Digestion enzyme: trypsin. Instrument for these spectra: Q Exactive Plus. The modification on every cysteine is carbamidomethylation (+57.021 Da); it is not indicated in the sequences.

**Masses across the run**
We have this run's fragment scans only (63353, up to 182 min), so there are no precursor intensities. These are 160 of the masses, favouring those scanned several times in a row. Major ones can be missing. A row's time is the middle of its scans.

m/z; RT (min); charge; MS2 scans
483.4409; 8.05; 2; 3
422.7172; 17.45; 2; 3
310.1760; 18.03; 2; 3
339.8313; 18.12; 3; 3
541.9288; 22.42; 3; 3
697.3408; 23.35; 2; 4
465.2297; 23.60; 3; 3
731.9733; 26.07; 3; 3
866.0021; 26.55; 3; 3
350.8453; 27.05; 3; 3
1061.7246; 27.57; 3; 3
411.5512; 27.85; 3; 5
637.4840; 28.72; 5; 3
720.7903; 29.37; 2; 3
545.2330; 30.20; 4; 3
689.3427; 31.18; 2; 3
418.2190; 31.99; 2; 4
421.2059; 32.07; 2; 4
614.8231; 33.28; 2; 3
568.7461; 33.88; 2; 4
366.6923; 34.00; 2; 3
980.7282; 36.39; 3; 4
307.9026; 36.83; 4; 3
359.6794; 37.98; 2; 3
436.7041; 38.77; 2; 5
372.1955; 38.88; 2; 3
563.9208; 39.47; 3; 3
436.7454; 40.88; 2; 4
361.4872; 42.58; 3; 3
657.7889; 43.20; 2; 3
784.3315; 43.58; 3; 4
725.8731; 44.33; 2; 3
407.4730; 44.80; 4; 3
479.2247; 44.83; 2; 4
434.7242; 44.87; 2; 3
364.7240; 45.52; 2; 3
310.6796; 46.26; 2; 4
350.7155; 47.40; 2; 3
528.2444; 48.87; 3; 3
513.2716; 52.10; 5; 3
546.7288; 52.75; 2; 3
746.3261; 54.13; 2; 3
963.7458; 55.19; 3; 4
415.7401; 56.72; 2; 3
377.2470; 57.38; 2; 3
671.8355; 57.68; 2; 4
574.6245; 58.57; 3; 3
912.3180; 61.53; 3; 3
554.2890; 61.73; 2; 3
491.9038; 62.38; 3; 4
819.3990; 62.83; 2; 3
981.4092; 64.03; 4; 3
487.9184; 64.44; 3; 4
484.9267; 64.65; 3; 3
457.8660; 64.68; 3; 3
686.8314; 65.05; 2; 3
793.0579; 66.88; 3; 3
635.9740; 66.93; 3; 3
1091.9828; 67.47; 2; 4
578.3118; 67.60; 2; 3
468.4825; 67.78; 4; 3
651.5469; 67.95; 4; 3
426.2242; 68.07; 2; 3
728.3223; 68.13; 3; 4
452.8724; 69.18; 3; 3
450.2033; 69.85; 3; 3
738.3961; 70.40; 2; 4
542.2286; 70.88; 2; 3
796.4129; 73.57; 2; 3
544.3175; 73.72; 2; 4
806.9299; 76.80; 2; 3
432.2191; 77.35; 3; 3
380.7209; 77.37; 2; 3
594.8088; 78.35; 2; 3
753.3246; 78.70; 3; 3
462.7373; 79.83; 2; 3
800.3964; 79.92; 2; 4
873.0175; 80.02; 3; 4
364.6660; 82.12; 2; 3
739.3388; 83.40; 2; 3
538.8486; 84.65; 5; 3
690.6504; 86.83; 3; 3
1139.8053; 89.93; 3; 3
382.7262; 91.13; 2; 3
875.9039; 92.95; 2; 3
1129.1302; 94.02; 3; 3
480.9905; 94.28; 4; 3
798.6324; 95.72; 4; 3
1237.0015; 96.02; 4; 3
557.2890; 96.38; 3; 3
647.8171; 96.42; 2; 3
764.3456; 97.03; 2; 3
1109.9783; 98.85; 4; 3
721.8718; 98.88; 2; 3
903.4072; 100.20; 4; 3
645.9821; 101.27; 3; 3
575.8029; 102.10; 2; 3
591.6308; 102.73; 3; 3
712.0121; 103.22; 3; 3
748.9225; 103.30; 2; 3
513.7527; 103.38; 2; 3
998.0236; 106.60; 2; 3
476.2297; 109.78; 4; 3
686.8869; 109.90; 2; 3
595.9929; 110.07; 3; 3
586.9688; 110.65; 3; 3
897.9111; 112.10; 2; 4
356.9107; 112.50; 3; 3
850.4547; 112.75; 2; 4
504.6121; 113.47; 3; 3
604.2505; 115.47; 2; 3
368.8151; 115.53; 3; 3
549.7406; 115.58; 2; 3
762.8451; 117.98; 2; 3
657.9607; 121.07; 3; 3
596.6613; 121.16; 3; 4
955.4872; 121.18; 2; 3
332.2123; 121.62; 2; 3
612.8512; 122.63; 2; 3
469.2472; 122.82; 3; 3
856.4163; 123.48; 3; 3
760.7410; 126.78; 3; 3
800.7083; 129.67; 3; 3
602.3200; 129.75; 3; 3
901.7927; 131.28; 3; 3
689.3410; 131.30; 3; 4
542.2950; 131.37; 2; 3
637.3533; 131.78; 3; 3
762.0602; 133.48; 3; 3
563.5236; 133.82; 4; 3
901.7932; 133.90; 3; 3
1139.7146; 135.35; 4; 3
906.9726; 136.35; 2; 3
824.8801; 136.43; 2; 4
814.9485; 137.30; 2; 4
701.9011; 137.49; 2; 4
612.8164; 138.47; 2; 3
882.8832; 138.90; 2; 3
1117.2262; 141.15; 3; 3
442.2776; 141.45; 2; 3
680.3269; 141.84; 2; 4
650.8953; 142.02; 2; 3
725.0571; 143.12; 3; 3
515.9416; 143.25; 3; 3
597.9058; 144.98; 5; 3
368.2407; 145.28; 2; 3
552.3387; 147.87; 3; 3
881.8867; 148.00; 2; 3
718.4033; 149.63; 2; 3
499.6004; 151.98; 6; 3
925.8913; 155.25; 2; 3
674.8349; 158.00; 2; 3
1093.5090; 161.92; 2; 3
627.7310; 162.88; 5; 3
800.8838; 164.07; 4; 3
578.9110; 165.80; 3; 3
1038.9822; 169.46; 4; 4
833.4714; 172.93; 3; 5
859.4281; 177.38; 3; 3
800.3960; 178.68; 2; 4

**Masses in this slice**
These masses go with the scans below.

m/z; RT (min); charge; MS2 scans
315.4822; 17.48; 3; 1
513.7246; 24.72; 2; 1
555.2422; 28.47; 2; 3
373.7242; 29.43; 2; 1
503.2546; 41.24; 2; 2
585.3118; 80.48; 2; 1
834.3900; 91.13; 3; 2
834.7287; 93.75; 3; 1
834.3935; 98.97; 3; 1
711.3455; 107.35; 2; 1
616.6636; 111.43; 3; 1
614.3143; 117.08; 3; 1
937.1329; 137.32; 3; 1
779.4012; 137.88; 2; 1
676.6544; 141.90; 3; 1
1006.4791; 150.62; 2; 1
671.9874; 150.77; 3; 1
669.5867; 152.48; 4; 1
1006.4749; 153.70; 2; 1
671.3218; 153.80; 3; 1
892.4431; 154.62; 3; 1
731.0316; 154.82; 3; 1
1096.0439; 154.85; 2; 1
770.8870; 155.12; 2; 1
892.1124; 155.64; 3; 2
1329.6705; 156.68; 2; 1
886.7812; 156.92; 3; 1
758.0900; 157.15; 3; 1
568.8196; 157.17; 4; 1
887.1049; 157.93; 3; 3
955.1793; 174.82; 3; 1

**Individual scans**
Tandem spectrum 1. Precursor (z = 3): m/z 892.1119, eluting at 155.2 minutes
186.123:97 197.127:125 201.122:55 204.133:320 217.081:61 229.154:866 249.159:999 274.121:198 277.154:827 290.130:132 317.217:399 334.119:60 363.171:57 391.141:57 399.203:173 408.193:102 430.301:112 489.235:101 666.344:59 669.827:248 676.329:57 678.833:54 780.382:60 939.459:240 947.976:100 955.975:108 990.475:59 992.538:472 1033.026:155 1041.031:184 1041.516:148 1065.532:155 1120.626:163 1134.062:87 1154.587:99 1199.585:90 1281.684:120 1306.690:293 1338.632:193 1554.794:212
Best hit: YLM[+15.9949]WGLSSDLWGEKPNTSYIIGK
Match confidence: tentative
Alternative assignments: YLMW[+15.9949]GLSSDLWGEKPNTSYIIGK - tentative; YLMWGLSSDLW[+15.9949]GEKPNTSYIIGK - doubtful
The fragments leave the site open.
Marked peaks, assuming the first: y2-H2O (186.123), internal LS (201.122), y2 (204.133), a2 (249.159), b2 (277.154), y3 (317.217), internal M[+15.9949]W (334.119), internal M[+15.9949]WG (391.141), y4 (430.301), internal PNTSYI (676.329), y17-NH3++ (939.459), y17++ (947.976), y9 (992.538), y19++ (1033.026), y10 (1120.626), y21++ (1199.585), y12 (1306.690)

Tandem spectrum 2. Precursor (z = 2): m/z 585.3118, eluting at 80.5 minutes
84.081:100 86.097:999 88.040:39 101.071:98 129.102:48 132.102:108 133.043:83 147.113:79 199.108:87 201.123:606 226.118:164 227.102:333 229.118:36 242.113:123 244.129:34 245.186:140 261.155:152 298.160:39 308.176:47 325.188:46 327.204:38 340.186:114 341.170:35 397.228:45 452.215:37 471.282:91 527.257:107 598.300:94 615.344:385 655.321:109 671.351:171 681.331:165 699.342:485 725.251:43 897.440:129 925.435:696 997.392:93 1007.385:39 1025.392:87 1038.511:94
Best hit: RGSPEATPELL
Match confidence: confident
Alternative assignments: none
Marked peaks: Imm-L/I (86.097), y1 (132.102), internal TP (199.108), internal PE (227.102), internal GSP (242.113), y2 (245.186), internal PEL (340.186), b7-H2O++ (341.170), y4 (471.282), b5 (527.257), b6 (598.300), a7 (671.351), b7-H2O (681.331), b7 (699.342), a9 (897.440), b9 (925.435), b10 (1038.511)

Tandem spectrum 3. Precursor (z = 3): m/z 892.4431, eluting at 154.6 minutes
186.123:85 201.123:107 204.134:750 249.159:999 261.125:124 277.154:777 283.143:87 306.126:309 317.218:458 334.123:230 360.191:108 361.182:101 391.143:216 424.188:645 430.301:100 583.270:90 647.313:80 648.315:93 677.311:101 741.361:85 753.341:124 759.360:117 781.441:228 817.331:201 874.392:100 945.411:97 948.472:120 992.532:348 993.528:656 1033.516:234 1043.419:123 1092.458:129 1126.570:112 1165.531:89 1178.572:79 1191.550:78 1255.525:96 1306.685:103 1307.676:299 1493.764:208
Best hit: YLM[+15.9949]WGLSSDLWGEKPN[+0.9840]TSYIIGK
Match confidence: fairly confident
Alternative assignments: none
Marked peaks: y2-H2O (186.123), internal LS (201.123), y2 (204.134), a2 (249.159), internal LM[+15.9949] (261.125), b2 (277.154), internal M[+15.9949]W-CO (306.126), y3 (317.218), internal M[+15.9949]W (334.123), b3-CH4SO (360.191), internal M[+15.9949]WG (391.143), b3 (424.188), y4 (430.301), internal PN[+0.9840]TSYI (677.311), y7 (781.441), y17++ (948.472), y9 (993.528), y19++ (1033.516), y20++ (1126.570), y12 (1307.676), y13 (1493.764)

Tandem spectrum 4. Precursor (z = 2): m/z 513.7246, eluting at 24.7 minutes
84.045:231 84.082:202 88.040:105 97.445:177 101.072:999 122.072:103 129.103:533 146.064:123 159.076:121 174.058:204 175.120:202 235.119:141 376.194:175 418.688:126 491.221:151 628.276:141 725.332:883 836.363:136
Best hit: [+42.0106]-MQPHDSNR
Match confidence: confident
Alternative assignments: none
Marked peaks: Imm-Q-NH3 (84.045), Imm-D (88.040), Imm-Q (101.072), a1 (146.064), b1 (174.058), y1 (175.120), internal PH (235.119), y3 (376.194), y7-NH3++ (418.688), y4 (491.221), y5 (628.276), y6 (725.332), y7-NH3 (836.363)

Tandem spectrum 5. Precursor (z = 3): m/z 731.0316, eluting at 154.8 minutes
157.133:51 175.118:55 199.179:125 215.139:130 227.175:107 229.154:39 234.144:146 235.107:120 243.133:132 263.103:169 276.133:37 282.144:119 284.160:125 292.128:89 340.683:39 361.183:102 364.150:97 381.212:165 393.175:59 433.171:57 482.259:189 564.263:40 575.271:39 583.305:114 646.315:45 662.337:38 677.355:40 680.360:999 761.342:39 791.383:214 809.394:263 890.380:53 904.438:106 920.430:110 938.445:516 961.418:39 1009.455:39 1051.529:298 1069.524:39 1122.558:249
Best hit: FDTSLLTSGFALEEPTTFSK
Match confidence: confident
Alternative assignments: none
Marked peaks: internal LL-CO (199.179), internal LT (215.139), internal LL (227.175), y2 (234.144), a2 (235.107), internal LE (243.133), b2 (263.103), internal GFA (276.133), internal SGF (292.128), y6++ (340.683), b3 (364.150), y3 (381.212), internal TSGF (393.175), b4-H2O (433.171), y4 (482.259), b5 (564.263), y5 (583.305), b6 (677.355), y6 (680.360), y7-H2O (791.383), y7 (809.394), b9-H2O (904.438), y8-H2O (920.430), y8 (938.445), y9 (1051.529), b10 (1069.524), y10 (1122.558)

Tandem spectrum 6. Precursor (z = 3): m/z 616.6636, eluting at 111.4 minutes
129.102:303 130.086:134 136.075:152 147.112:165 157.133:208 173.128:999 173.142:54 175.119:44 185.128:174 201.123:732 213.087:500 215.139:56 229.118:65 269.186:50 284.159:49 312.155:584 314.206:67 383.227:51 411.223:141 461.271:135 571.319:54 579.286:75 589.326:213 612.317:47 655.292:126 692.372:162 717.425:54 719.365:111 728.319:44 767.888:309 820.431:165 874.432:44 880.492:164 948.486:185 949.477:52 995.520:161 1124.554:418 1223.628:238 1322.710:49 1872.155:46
Best hit: SLIPDVVEDYKQSNIK
Match confidence: confident
Alternative assignments: none
Marked peaks: y1-H2O (129.102), y1-NH3 (130.086), Imm-Y (136.075), y1 (147.112), a2 (173.128), b2 (201.123), internal PD (213.087), internal VE (229.118), internal PDV (312.155), b3 (314.206), internal PDVV (411.223), y4 (461.271), y5-H2O (571.319), y5 (589.326), y10++ (612.317), internal PDVVED (655.292), y6 (717.425), y12++ (719.365), y13++ (767.888), y7 (880.492), y8 (995.520), y9 (1124.554), y10 (1223.628), y11 (1322.710)

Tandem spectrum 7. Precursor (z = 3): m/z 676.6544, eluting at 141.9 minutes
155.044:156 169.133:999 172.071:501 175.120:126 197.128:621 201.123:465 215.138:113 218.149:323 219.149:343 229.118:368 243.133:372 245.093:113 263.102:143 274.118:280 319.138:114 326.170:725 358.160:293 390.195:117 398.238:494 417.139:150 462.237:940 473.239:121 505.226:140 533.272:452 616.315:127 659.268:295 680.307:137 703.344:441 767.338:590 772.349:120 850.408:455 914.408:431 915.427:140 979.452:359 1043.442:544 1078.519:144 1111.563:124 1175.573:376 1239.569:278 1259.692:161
Best hit: GNFDLEIPVEFSM[+15.9949]APM[+15.9949]AK
Match confidence: confident
Alternative assignments: none
Marked peaks: b2-NH3 (155.044), internal PV-CO (169.133), b2 (172.071), internal PV (197.128), y2-NH3 (201.123), internal LE-CO (215.138), y2 (218.149), internal DL (229.118), internal LE (243.133), internal PM[+15.9949] (245.093), internal FD (263.102), b3 (319.138), internal PVE (326.170), internal DLE (358.160), y4-CH4SO (398.238), b4-NH3 (417.139), y4 (462.237), internal PVEF (473.239), internal FDLE (505.226), y5 (533.272), b6-NH3 (659.268), y6 (680.307), y7-CH4SO (703.344), y7 (767.338), b7-NH3 (772.349), y8-CH4SO (850.408), y8 (914.408), y9-CH4SO (979.452), y9 (1043.442), y10-CH4SO (1078.519), y11-CH4SO (1175.573), y11 (1239.569)

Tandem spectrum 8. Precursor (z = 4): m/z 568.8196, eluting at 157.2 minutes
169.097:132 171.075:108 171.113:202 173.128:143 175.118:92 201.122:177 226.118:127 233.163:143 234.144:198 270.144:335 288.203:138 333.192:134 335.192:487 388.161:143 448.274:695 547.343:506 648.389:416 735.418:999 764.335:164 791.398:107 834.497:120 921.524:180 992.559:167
Best hit: TPAVHASLDKFLASVSTVLTSK
Match confidence: tentative
Alternative assignments: TPAVHASLDKFIASVSTVLTSK - tentative
Mass alone cannot separate the I and L versions.
Marked peaks, assuming the first: internal PA (169.097), a2 (171.113), internal SL-CO (173.128), internal SL (201.122), y2 (234.144), b3 (270.144), y3 (335.192), y4 (448.274), y5 (547.343), y6 (648.389), y7 (735.418), y8 (834.497), y9 (921.524), y10 (992.559)

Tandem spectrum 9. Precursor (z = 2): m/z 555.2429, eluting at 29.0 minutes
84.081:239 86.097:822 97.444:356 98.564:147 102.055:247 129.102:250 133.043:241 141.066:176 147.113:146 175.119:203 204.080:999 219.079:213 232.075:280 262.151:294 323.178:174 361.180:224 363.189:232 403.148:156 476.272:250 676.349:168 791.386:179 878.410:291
Best hit: CASDAEISEK
Match confidence: confident
Alternative assignments: none
Marked peaks: Imm-K-NH3 (84.081), Imm-L/I (86.097), Imm-E (102.055), y1-H2O (129.102), a1 (133.043), y1 (147.113), a2 (204.080), b2 (232.075), y3 (363.189), internal SDAE (403.148), y4 (476.272), y6 (676.349), y7 (791.386), y8 (878.410)

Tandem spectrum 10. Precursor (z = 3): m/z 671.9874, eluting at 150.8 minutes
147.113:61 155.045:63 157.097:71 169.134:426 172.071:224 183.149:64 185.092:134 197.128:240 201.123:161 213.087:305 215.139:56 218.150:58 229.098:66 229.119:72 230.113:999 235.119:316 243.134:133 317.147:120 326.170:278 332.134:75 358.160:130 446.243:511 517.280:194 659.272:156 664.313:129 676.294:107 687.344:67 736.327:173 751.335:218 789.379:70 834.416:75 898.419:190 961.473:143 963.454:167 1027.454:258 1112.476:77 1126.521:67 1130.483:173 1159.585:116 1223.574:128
Best hit: GNFDLEIPVEFSM[+15.9949]APMAK as its M+2 isotope
Match confidence: confident
Alternative assignments: none
Marked peaks: y1 (147.113), b2-NH3 (155.045), b2 (172.071), y2-NH3 (201.123), y2 (218.150), internal PVE (326.170), internal DLE (358.160), y4 (446.243), y5 (517.280), b6-NH3 (659.272), y6 (664.313), b6 (676.294), y7-CH4SO (687.344), y7 (751.335), b7 (789.379), y8-CH4SO (834.416), y8 (898.419), y9-CH4SO (963.454), y9 (1027.454), y10 (1126.521), y11-CH4SO (1159.585), y11 (1223.574)

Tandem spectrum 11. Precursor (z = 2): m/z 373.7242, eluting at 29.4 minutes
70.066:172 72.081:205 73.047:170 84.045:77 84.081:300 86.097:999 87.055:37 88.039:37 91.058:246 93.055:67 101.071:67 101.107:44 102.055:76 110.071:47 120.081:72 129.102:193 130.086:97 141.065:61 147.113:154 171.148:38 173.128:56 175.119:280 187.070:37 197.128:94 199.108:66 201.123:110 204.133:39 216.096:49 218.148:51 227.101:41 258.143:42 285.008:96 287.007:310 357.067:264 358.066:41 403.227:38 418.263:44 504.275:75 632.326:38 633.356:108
Best hit: LSQSLAK
Match confidence: fairly confident
Alternative assignments: none
Marked peaks: Imm-Q-NH3 (84.045), Imm-K-NH3 (84.081), Imm-L/I (86.097), Imm-Q (101.071), Imm-K (101.107), y1-H2O (129.102), y1-NH3 (130.086), y1 (147.113), a2 (173.128), b2 (201.123), y2 (218.148), y4 (418.263), y6 (633.356)

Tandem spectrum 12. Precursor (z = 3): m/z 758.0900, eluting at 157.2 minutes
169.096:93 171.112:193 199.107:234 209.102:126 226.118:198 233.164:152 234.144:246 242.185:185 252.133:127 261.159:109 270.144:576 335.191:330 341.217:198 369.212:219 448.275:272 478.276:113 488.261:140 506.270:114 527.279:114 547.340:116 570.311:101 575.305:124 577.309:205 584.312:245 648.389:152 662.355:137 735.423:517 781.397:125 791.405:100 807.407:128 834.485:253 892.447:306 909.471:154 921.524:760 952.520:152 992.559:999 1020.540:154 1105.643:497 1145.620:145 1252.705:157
Best hit: TPAVHASLDKFLASVSTVLTSK
Match confidence: tentative
Alternative assignments: TPAVHASLDKFIASVSTVLTSK - tentative
Mass alone cannot separate the I and L versions.
Marked peaks, assuming the first: internal PA (169.096), a2 (171.112), b2 (199.107), internal HA (209.102), internal FL-CO (233.164), y2 (234.144), b3-H2O (252.133), internal FL (261.159), b3 (270.144), y3 (335.191), a4 (341.217), b4 (369.212), y4 (448.275), a5 (478.276), b5-H2O (488.261), b5 (506.270), y5 (547.340), b11-H2O++ (575.305), b6 (577.309), b11++ (584.312), y6 (648.389), y7 (735.423), y8 (834.485), b9 (892.447), y9 (921.524), y18++ (952.520), y10 (992.559), b10 (1020.540), y11 (1105.643), y12 (1252.705)

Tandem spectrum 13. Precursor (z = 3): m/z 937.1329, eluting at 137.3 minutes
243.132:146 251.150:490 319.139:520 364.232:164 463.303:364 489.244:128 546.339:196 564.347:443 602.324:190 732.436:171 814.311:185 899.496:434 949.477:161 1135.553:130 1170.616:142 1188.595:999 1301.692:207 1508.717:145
Best hit: HLIVTPAGCGEQNMIGMTPTVIAVHY
Match confidence: confident
Alternative assignments: none
Marked peaks: b2 (251.150), y2 (319.139), b3 (364.232), b4 (463.303), y4 (489.244), b5-H2O (546.339), b5 (564.347), y5 (602.324), b7 (732.436), y8 (899.496), b9 (949.477), b11 (1135.553), y11-H2O (1170.616), y11 (1188.595), y12 (1301.692), b14 (1508.717)

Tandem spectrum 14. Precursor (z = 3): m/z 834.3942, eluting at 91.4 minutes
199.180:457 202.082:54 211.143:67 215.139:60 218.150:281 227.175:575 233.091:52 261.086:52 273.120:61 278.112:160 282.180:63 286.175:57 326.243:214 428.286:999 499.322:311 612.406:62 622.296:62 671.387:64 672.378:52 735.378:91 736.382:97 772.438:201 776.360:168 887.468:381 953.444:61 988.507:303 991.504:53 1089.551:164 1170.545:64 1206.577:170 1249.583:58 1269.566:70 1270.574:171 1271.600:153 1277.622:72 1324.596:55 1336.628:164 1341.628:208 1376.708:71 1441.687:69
Best hit: YNSSQTIVSNASCTTN[+0.9840]CLAPIAK
Match confidence: confident
Alternative assignments: none
Marked peaks: internal NS (202.082), internal PI (211.143), internal TI (215.139), y2 (218.150), b2-NH3 (261.086), internal SNA (273.120), b2 (278.112), internal LAP (282.180), y4 (428.286), y5 (499.322), y6 (612.406), y7 (772.438), b7-H2O (776.360), y8 (887.468), y9 (988.507), y10 (1089.551), y11 (1249.583), y12 (1336.628)

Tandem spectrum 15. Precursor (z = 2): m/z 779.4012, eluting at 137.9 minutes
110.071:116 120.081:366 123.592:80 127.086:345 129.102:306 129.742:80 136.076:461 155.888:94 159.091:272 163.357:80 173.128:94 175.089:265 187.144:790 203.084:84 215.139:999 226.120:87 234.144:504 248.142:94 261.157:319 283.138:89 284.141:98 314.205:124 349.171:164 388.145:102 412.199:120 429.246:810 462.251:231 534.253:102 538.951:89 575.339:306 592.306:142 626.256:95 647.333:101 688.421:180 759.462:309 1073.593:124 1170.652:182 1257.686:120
Best hit: QGDSPWQAILLDSK
Match confidence: confident
Alternative assignments: none
Marked peaks: y1-H2O (129.102), Imm-W (159.091), y2 (234.144), y3 (349.171), b4 (388.145), internal PWQ (412.199), y4 (462.251), y5 (575.339), y6 (688.421), y7 (759.462), y9 (1073.593), y10 (1170.652), y11 (1257.686)

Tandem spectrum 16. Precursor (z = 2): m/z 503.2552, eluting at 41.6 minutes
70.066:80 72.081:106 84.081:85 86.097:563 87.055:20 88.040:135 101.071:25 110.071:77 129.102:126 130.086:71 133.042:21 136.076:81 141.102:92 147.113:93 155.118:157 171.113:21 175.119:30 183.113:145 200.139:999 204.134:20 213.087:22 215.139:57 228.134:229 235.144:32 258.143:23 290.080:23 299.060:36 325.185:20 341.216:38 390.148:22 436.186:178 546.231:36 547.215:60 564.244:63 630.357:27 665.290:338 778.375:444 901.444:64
Best hit: NIITQCEK
Match confidence: confident
Alternative assignments: none
Marked peaks: Imm-K-NH3 (84.081), Imm-L/I (86.097), a1 (87.055), Imm-Q (101.071), y1-H2O (129.102), y1-NH3 (130.086), Imm-C(cam) (133.042), y1 (147.113), a2 (200.139), internal IT (215.139), b2 (228.134), y2-H2O (258.143), internal CE (290.080), b3 (341.216), y3 (436.186), y4-H2O (546.231), y4-NH3 (547.215), y4 (564.244), y5 (665.290), y6 (778.375)

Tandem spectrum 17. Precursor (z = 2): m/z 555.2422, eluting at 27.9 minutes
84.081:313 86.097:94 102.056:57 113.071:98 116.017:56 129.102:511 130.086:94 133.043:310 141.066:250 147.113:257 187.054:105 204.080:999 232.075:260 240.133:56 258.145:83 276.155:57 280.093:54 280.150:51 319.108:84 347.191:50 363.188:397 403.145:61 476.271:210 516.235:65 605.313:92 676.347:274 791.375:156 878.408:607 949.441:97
The same precursor as scan 9. The peaks in common include that scan's b2, y1, y3, y4, y6, y7 and y8.
Best hit: CASDAEISEK
Match confidence: confident
Alternative assignments: none
Marked peaks: Imm-K-NH3 (84.081), Imm-L/I (86.097), Imm-E (102.056), y1-H2O (129.102), y1-NH3 (130.086), a1 (133.043), y1 (147.113), a2 (204.080), b2 (232.075), y2-H2O (258.145), y2 (276.155), b3 (319.108), y3 (363.188), internal SDAE (403.145), y4 (476.271), y5 (605.313), y6 (676.347), y7 (791.375), y8 (878.408), y9 (949.441)

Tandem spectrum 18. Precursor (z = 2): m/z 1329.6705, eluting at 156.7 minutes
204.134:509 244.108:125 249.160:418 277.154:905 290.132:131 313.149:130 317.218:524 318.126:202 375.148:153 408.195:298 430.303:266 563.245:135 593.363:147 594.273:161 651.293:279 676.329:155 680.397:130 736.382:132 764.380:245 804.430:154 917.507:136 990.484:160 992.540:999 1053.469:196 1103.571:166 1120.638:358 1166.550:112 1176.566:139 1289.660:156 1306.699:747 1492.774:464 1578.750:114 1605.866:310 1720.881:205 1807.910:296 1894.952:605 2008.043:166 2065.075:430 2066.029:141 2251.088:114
Relative to scan 3, the neutral mass is about 16.98 Da lighter. Shared peaks include that scan's b2, y2, y3 and y4.
Best hit: YLMWGLSSDLWGEKPNTSYIIGK
Match confidence: confident
Alternative assignments: none
Marked peaks: y2 (204.134), internal WG (244.108), a2 (249.160), b2 (277.154), internal MW-CO (290.132), internal PNT (313.149), y3 (317.218), internal MW (318.126), internal MWG (375.148), b3 (408.195), y4 (430.303), internal PNTSY (563.245), y5 (593.363), b4 (594.273), b5 (651.293), internal PNTSYI (676.329), y6 (680.397), a6 (736.382), b6 (764.380), y9 (992.540), b9 (1053.469), y10 (1120.638), b10 (1166.550), y12-NH3 (1289.660), y12 (1306.699), y13 (1492.774), y14 (1605.866), y15 (1720.881), y16 (1807.910), y17 (1894.952), y18 (2008.043), y19 (2065.075)

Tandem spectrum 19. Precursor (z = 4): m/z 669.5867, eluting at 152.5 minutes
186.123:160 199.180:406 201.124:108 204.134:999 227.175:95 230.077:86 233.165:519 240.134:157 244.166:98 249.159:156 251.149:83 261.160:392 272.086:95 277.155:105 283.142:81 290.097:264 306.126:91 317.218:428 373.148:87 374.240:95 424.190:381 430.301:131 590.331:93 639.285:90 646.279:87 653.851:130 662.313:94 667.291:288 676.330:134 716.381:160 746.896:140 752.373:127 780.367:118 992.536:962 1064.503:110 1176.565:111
Best hit: YLM[+15.9949]WGLSSDLWGEKPNTSYIIGK as its M+1 isotope
Match confidence: fairly confident
Alternative assignments: none
Marked peaks: y2-H2O (186.123), internal II-CO (199.180), internal LS (201.124), y2 (204.134), internal II (227.175), a2 (249.159), internal SSD-H2O (272.086), b2 (277.155), internal SSD (290.097), y3 (317.218), internal WGE (373.148), b3 (424.190), y4 (430.301), y12++ (653.851), b5 (667.291), internal PNTSYI (676.330), y13++ (746.896), a6 (752.373), b6 (780.367), y9 (992.536)

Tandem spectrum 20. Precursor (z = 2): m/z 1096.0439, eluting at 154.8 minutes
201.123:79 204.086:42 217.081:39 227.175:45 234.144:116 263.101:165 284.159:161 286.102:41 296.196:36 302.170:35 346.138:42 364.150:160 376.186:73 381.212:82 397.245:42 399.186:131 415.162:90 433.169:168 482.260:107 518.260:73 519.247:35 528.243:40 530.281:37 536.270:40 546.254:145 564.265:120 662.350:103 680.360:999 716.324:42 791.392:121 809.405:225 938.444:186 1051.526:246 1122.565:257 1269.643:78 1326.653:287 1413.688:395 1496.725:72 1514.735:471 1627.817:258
Same neutral mass as scan 5, in a different charge state and at about the same time. Shared peaks include that scan's y2, y3, y4, y6, y7, y8, y9 and y10.
Best hit: FDTSLLTSGFALEEPTTFSK
Match confidence: confident
Alternative assignments: none
Marked peaks: internal SL (201.123), internal DT (217.081), internal LL (227.175), y2 (234.144), b2 (263.101), internal TSL-H2O (284.159), internal TSL (302.170), b3-H2O (346.138), b3 (364.150), y3 (381.212), b4-H2O (433.169), y4 (482.260), a5 (536.270), b5-H2O (546.254), b5 (564.265), y6-H2O (662.350), y6 (680.360), y7-H2O (791.392), y7 (809.405), y8 (938.444), y9 (1051.526), y10 (1122.565), y11 (1269.643), y12 (1326.653), y13 (1413.688), y14-H2O (1496.725), y14 (1514.735), y15 (1627.817)

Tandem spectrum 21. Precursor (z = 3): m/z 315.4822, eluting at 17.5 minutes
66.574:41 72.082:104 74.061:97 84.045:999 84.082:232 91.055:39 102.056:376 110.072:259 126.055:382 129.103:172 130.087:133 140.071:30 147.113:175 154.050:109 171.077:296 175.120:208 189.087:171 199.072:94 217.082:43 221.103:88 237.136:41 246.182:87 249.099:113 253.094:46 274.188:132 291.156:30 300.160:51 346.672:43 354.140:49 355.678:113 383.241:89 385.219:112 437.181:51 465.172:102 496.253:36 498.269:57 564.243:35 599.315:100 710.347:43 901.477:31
Best hit: ESETDHVK
Match confidence: confident
Alternative assignments: none
Marked peaks: Imm-V (72.082), y1++ (74.061), Imm-E-H2O (84.045), Imm-K-NH3 (84.082), a1 (102.056), Imm-H (110.072), y1-H2O (129.103), y1-NH3 (130.087), y1 (147.113), a2 (189.087), b2-H2O (199.072), b2 (217.082), y2 (246.182), y5-H2O++ (291.156), y5++ (300.160), internal TDH (354.140), y6-H2O++ (355.678), y3 (383.241), y4 (498.269), y5 (599.315), y6-H2O (710.347)

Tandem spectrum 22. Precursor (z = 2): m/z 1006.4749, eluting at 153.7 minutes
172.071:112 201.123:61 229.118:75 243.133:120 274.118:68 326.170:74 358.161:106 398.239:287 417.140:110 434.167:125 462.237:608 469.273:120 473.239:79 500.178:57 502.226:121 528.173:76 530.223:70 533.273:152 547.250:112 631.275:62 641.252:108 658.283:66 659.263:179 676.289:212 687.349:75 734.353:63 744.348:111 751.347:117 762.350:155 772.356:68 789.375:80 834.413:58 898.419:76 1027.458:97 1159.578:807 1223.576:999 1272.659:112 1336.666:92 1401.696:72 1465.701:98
Against scan 7, this peptide measures about 16.01 Da lighter. Recurring here: scan 7's b2, y4 and y5. Moved by the same mass: scan 7's y7 to 751.347, y8 to 898.419, y9 to 1027.458, y11 to 1223.576.
Best hit: GNFDLEIPVEFSMAPM[+15.9949]AK
Match confidence: confident
Alternative assignments: none
Marked peaks: b2 (172.071), y2-NH3 (201.123), internal DL (229.118), internal LE (243.133), internal PVE (326.170), internal DLE (358.161), y4-CH4SO (398.239), b4-NH3 (417.140), b4 (434.167), y4 (462.237), y5-CH4SO (469.273), internal PVEF (473.239), b5-NH3 (530.223), y5 (533.273), b5 (547.250), b6-H2O (658.283), b6-NH3 (659.263), b6 (676.289), y7-CH4SO (687.349), y7 (751.347), b7-NH3 (772.356), b7 (789.375), y8-CH4SO (834.413), y8 (898.419), y9 (1027.458), y11-CH4SO (1159.578), y11 (1223.576), y12-CH4SO (1272.659), y12 (1336.666), y13-CH4SO (1401.696), y13 (1465.701)

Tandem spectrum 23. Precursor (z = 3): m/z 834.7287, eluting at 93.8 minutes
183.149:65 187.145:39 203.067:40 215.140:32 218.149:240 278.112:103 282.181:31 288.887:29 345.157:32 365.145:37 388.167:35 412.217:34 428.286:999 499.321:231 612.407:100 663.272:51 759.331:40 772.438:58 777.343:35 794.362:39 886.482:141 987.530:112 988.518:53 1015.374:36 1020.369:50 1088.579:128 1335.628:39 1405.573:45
Best hit: YNSSQTIVSN[+0.9840]ASCTTNCLAPIAK as its M+1 isotope
Match confidence: leaning
Alternative assignments: YNSSQTIVSNASCTTNCLAPIAK as its M+2 isotope - doubtful
Deamidation and a 13C precursor both add about 1 Da.
Marked peaks, assuming the first: internal TI-CO (187.145), internal SN[+0.9840] (203.067), internal TI (215.140), y2 (218.149), b2 (278.112), internal LAP (282.181), internal CLA (345.157), b3 (365.145), internal NCL (388.167), y4 (428.286), y5 (499.321), y6 (612.407), b6-H2O (663.272), y7 (772.438), b7-NH3 (777.343), b7 (794.362), y8 (886.482), y9 (987.530), y10 (1088.579), y12 (1335.628)

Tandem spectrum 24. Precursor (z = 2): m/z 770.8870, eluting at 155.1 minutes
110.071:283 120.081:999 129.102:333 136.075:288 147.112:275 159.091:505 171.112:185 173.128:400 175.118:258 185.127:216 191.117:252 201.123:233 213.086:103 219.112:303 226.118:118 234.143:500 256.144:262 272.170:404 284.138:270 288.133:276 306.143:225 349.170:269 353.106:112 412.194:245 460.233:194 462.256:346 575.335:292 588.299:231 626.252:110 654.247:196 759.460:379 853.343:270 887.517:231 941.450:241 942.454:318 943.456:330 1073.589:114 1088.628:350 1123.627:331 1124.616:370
Compared with scan 15, this peptide measures about 17.03 Da lighter. Shared peaks include scan 15's y2, y3, y4, y5, y7 and y9.
Best hit: [-17.0265]-QGDSPWQAILLDSK
Match confidence: confident
Alternative assignments: none
Marked peaks: y1-H2O (129.102), y1 (147.112), Imm-W (159.091), y2 (234.143), y3 (349.170), b4-H2O (353.106), internal PWQ (412.194), y4 (462.256), y5 (575.335), a6 (626.252), b6 (654.247), y7 (759.460), b8 (853.343), y8 (887.517), y9 (1073.589)

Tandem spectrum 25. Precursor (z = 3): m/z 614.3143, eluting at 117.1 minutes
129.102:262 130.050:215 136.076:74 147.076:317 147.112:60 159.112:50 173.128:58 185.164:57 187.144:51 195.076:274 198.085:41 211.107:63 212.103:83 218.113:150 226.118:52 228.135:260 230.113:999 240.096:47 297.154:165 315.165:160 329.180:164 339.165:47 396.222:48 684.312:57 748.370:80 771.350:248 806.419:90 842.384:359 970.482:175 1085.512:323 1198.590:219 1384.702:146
Best hit: TQVQSVIDKASETLTAQ with a sodium ion in place of a proton (+21.982 Da); the site is not settled
Match confidence: fairly confident
Alternative assignments: none
Marked peaks: y1-NH3 (130.050), y1 (147.076), b2-H2O (212.103), y2 (218.113), internal QV (228.135), b2 (230.113), internal VQS-H2O (297.154), internal VQS (315.165), b3 (329.180), y6 (684.312), y14-NH3++ (748.370), y7 (771.350), y15++ (806.419), y8 (842.384), y9 (970.482), y10 (1085.512), y11 (1198.590), y13 (1384.702)

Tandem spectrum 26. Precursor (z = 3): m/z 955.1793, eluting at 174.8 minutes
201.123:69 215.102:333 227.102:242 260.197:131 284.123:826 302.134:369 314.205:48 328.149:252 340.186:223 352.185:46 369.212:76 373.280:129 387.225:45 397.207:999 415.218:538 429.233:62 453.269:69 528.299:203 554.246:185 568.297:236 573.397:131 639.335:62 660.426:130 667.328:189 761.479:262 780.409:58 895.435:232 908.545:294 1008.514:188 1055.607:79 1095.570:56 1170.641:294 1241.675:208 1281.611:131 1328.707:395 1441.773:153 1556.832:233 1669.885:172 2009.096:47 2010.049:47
Best hit: DVSLIPETPEILDLSADFFTSSLLLK
Match confidence: confident
Alternative assignments: none
Marked peaks: internal SL (201.123), b2 (215.102), internal PE (227.102), y2 (260.197), b3-H2O (284.123), b3 (302.134), internal SLI (314.205), internal PET (328.149), internal IPE (340.186), y3 (373.280), a4 (387.225), b4-H2O (397.207), b4 (415.218), internal LDLS (429.233), internal LIPE (453.269), b5 (528.299), internal PETPE (554.246), internal PEILD (568.297), y5 (573.397), y6 (660.426), internal PETPEI (667.328), y7 (761.479), y8 (908.545), y9 (1055.607), y10 (1170.641), y11 (1241.675), y12 (1328.707), y13 (1441.773), y14 (1556.832), y15 (1669.885), y18 (2009.096)

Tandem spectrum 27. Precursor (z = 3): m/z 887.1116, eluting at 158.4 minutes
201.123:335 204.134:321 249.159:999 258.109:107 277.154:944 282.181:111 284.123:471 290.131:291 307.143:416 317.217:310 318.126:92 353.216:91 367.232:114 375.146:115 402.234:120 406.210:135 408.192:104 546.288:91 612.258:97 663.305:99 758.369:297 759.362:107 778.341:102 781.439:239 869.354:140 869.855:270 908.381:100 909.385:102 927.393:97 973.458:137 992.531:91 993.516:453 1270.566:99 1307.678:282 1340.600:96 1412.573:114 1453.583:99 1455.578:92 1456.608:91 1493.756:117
Relative to scan 18, this peptide measures about 0.99 Da heavier. The peaks in common include scan 18's b2, b3, y2 and y3. Moved by the same mass: that scan's y9 to 993.516, y12 to 1307.678, y13 to 1493.756.
Best hit: YLMWGLSSDLWGEKPN[+0.9840]TSYIIGK
Match confidence: fairly confident
Alternative assignments: none
Marked peaks: internal LS (201.123), y2 (204.134), a2 (249.159), b2 (277.154), internal MW-CO (290.131), y3 (317.217), internal MW (318.126), internal MWG (375.146), b3 (408.192), y7 (781.439), y9 (993.516), y12 (1307.678), y13 (1493.756)

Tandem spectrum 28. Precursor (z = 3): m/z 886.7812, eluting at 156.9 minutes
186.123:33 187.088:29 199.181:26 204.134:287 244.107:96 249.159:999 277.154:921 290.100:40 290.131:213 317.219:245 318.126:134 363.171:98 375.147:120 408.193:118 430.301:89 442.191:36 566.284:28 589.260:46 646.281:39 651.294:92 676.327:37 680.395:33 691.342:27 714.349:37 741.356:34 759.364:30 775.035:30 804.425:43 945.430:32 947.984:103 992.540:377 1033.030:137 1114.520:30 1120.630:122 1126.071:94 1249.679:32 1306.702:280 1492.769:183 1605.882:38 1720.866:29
The same neutral mass as scan 18, at another charge and at about the same time. Recurring here: scan 18's y3, y4, y6, y9, y10, y12, y13 and y15.
Best hit: YLMWGLSSDLWGEKPNTSYIIGK
Match confidence: confident
Alternative assignments: none
Marked peaks: y2-H2O (186.123), y2 (204.134), internal WG (244.107), a2 (249.159), b2 (277.154), internal SSD (290.100), internal MW-CO (290.131), y3 (317.219), internal MW (318.126), internal MWG (375.147), b3 (408.193), y4 (430.301), b5 (651.294), internal PNTSYI (676.327), y6 (680.395), y17++ (947.984), y9 (992.540), y19++ (1033.030), y10 (1120.630), y20++ (1126.071), y11 (1249.679), y12 (1306.702), y13 (1492.769), y15 (1720.866)

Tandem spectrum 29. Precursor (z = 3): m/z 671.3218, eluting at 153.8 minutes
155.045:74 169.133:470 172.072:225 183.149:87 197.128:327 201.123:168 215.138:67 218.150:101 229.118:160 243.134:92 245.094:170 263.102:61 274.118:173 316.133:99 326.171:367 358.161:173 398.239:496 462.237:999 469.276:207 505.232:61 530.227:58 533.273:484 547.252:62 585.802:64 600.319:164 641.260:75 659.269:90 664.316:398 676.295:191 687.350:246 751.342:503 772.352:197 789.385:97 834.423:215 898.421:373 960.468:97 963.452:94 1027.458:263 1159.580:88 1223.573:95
Same neutral mass as scan 22, at another charge and at about the same time. The peaks in common include scan 22's b6, b7, y4, y5, y7, y8, y9 and y11.
Best hit: GNFDLEIPVEFSMAPM[+15.9949]AK
Match confidence: confident
Alternative assignments: none
Marked peaks: b2-NH3 (155.045), internal PV-CO (169.133), b2 (172.072), internal PV (197.128), y2-NH3 (201.123), internal LE-CO (215.138), y2 (218.150), internal DL (229.118), internal LE (243.134), internal PM[+15.9949] (245.094), internal FD (263.102), internal APM[+15.9949] (316.133), internal PVE (326.171), internal DLE (358.161), y4-CH4SO (398.239), y4 (462.237), y5-CH4SO (469.276), y9-H2O++ (505.232), b5-NH3 (530.227), y5 (533.273), b5 (547.252), y6-CH4SO (600.319), b6-NH3 (659.269), y6 (664.316), b6 (676.295), y7-CH4SO (687.350), y7 (751.342), b7-NH3 (772.352), b7 (789.385), y8-CH4SO (834.423), y8 (898.421), y9 (1027.458), y11-CH4SO (1159.580), y11 (1223.573)

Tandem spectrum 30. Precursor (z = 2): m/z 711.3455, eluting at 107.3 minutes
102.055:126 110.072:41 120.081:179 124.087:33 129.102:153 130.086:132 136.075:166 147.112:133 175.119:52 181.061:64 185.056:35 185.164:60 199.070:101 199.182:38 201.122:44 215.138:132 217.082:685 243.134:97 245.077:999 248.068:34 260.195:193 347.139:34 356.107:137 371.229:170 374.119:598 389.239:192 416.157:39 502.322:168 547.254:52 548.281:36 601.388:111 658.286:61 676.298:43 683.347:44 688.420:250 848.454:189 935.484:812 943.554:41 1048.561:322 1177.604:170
Best hit: DEELSCSVLELK
Match confidence: confident
Alternative assignments: none
Marked peaks: Imm-E (102.055), y1-H2O (129.102), y1-NH3 (130.086), y1 (147.112), internal LS (201.122), internal EL-CO (215.138), a2 (217.082), internal EL (243.134), b2 (245.077), internal SC (248.068), y2 (260.195), internal CSV (347.139), b3-H2O (356.107), y3-H2O (371.229), b3 (374.119), y3 (389.239), y4 (502.322), y5 (601.388), y6 (688.420), y7 (848.454), y8 (935.484), y9 (1048.561), y10 (1177.604)

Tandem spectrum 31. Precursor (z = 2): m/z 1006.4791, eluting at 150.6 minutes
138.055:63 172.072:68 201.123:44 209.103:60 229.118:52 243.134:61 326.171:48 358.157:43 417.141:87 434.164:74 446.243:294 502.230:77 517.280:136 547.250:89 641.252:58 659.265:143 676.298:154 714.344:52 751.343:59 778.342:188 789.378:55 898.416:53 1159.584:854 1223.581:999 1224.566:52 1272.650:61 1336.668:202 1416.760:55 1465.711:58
The same neutral mass as scan 29, in a different charge state, but 3 min earlier. A modification may sit on another residue here, which would move the fragments between the two sites. Shared peaks include scan 29's b2, b5, b6, b7, y7, y8 and y11.
Best hit: GNFDLEIPVEFSM[+15.9949]APMAK
Match confidence: confident
Alternative assignments: none
Marked peaks: b2 (172.072), y2-NH3 (201.123), internal DL (229.118), internal LE (243.134), internal PVE (326.171), b4-NH3 (417.141), b4 (434.164), y4 (446.243), y5 (517.280), b5 (547.250), b6-NH3 (659.265), b6 (676.298), y7 (751.343), b7 (789.378), y8 (898.416), y11-CH4SO (1159.584), y11 (1223.581), y12 (1336.668), y13 (1465.711)

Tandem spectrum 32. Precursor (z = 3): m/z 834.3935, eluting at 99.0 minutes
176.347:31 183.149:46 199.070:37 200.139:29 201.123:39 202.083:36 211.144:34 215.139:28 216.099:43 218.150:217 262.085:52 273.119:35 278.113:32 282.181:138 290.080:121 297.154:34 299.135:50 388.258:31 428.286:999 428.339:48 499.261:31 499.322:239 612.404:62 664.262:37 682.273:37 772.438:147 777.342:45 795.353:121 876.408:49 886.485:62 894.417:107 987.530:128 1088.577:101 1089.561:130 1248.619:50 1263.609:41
The same precursor as scan 14, but 8 min later. A modification may sit on another residue here, which would move the fragments between the two sites. Recurring here: that scan's b2, y2, y4, y5, y6 and y7.
Best hit: YNSSQ[+0.9840]TIVSNASCTTNCLAPIAK
Match confidence: leaning
Alternative assignments: YN[+0.9840]SSQTIVSNASCTTNCLAPIAK - doubtful
The fragments leave the site open.
Marked peaks, assuming the first: internal PI-CO (183.149), y2-H2O (200.139), y2-NH3 (201.123), internal NS (202.083), internal PI (211.144), internal TI (215.139), internal TN (216.099), y2 (218.150), internal CT (262.085), internal SNA (273.119), b2 (278.113), internal LAP (282.181), y4 (428.286), y5 (499.322), y6 (612.404), b6-H2O (664.262), b6 (682.273), y7 (772.438), b7-H2O (777.342), b7 (795.353), b8-H2O (876.408), y8 (886.485), b8 (894.417), y9 (987.530), y10 (1088.577), y11 (1248.619)

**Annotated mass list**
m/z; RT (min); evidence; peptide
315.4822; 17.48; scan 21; ESETDHVK
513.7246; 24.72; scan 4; [+42.0106]-MQPHDSNR
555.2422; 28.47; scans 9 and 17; CASDAEISEK
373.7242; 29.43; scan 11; LSQSLAK
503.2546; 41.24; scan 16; NIITQCEK
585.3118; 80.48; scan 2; RGSPEATPELL
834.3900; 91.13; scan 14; YNSSQTIVSNASCTTN[+0.9840]CLAPIAK
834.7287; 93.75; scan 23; YNSSQTIVSN[+0.9840]ASCTTNCLAPIAK as its M+1 isotope (uncertain)
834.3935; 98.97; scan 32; YNSSQ[+0.9840]TIVSNASCTTNCLAPIAK (site uncertain)
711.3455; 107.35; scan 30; DEELSCSVLELK
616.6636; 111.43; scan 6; SLIPDVVEDYKQSNIK
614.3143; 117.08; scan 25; TQVQSVIDKASETLTAQ with a sodium ion in place of a proton (+21.982 Da) (unlocalised)
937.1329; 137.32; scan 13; HLIVTPAGCGEQNMIGMTPTVIAVHY
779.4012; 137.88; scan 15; QGDSPWQAILLDSK
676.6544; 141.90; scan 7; GNFDLEIPVEFSM[+15.9949]APM[+15.9949]AK
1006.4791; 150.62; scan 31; GNFDLEIPVEFSM[+15.9949]APMAK
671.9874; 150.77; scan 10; GNFDLEIPVEFSM[+15.9949]APMAK as its M+2 isotope
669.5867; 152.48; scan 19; YLM[+15.9949]WGLSSDLWGEKPNTSYIIGK as its M+1 isotope
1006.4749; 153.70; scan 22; GNFDLEIPVEFSMAPM[+15.9949]AK
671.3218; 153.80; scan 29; GNFDLEIPVEFSMAPM[+15.9949]AK
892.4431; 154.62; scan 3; YLM[+15.9949]WGLSSDLWGEKPN[+0.9840]TSYIIGK
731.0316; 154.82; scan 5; FDTSLLTSGFALEEPTTFSK
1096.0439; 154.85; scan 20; FDTSLLTSGFALEEPTTFSK
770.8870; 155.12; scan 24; [-17.0265]-QGDSPWQAILLDSK
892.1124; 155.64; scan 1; YLM[+15.9949]WGLSSDLWGEKPNTSYIIGK (site uncertain)
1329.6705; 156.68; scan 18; YLMWGLSSDLWGEKPNTSYIIGK
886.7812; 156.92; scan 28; YLMWGLSSDLWGEKPNTSYIIGK
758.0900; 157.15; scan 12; TPAVHASLDKFLASVSTVLTSK (I or L uncertain)
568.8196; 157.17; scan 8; TPAVHASLDKFLASVSTVLTSK (I or L uncertain)
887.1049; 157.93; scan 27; YLMWGLSSDLWGEKPN[+0.9840]TSYIIGK
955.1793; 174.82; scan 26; DVSLIPETPEILDLSADFFTSSLLLK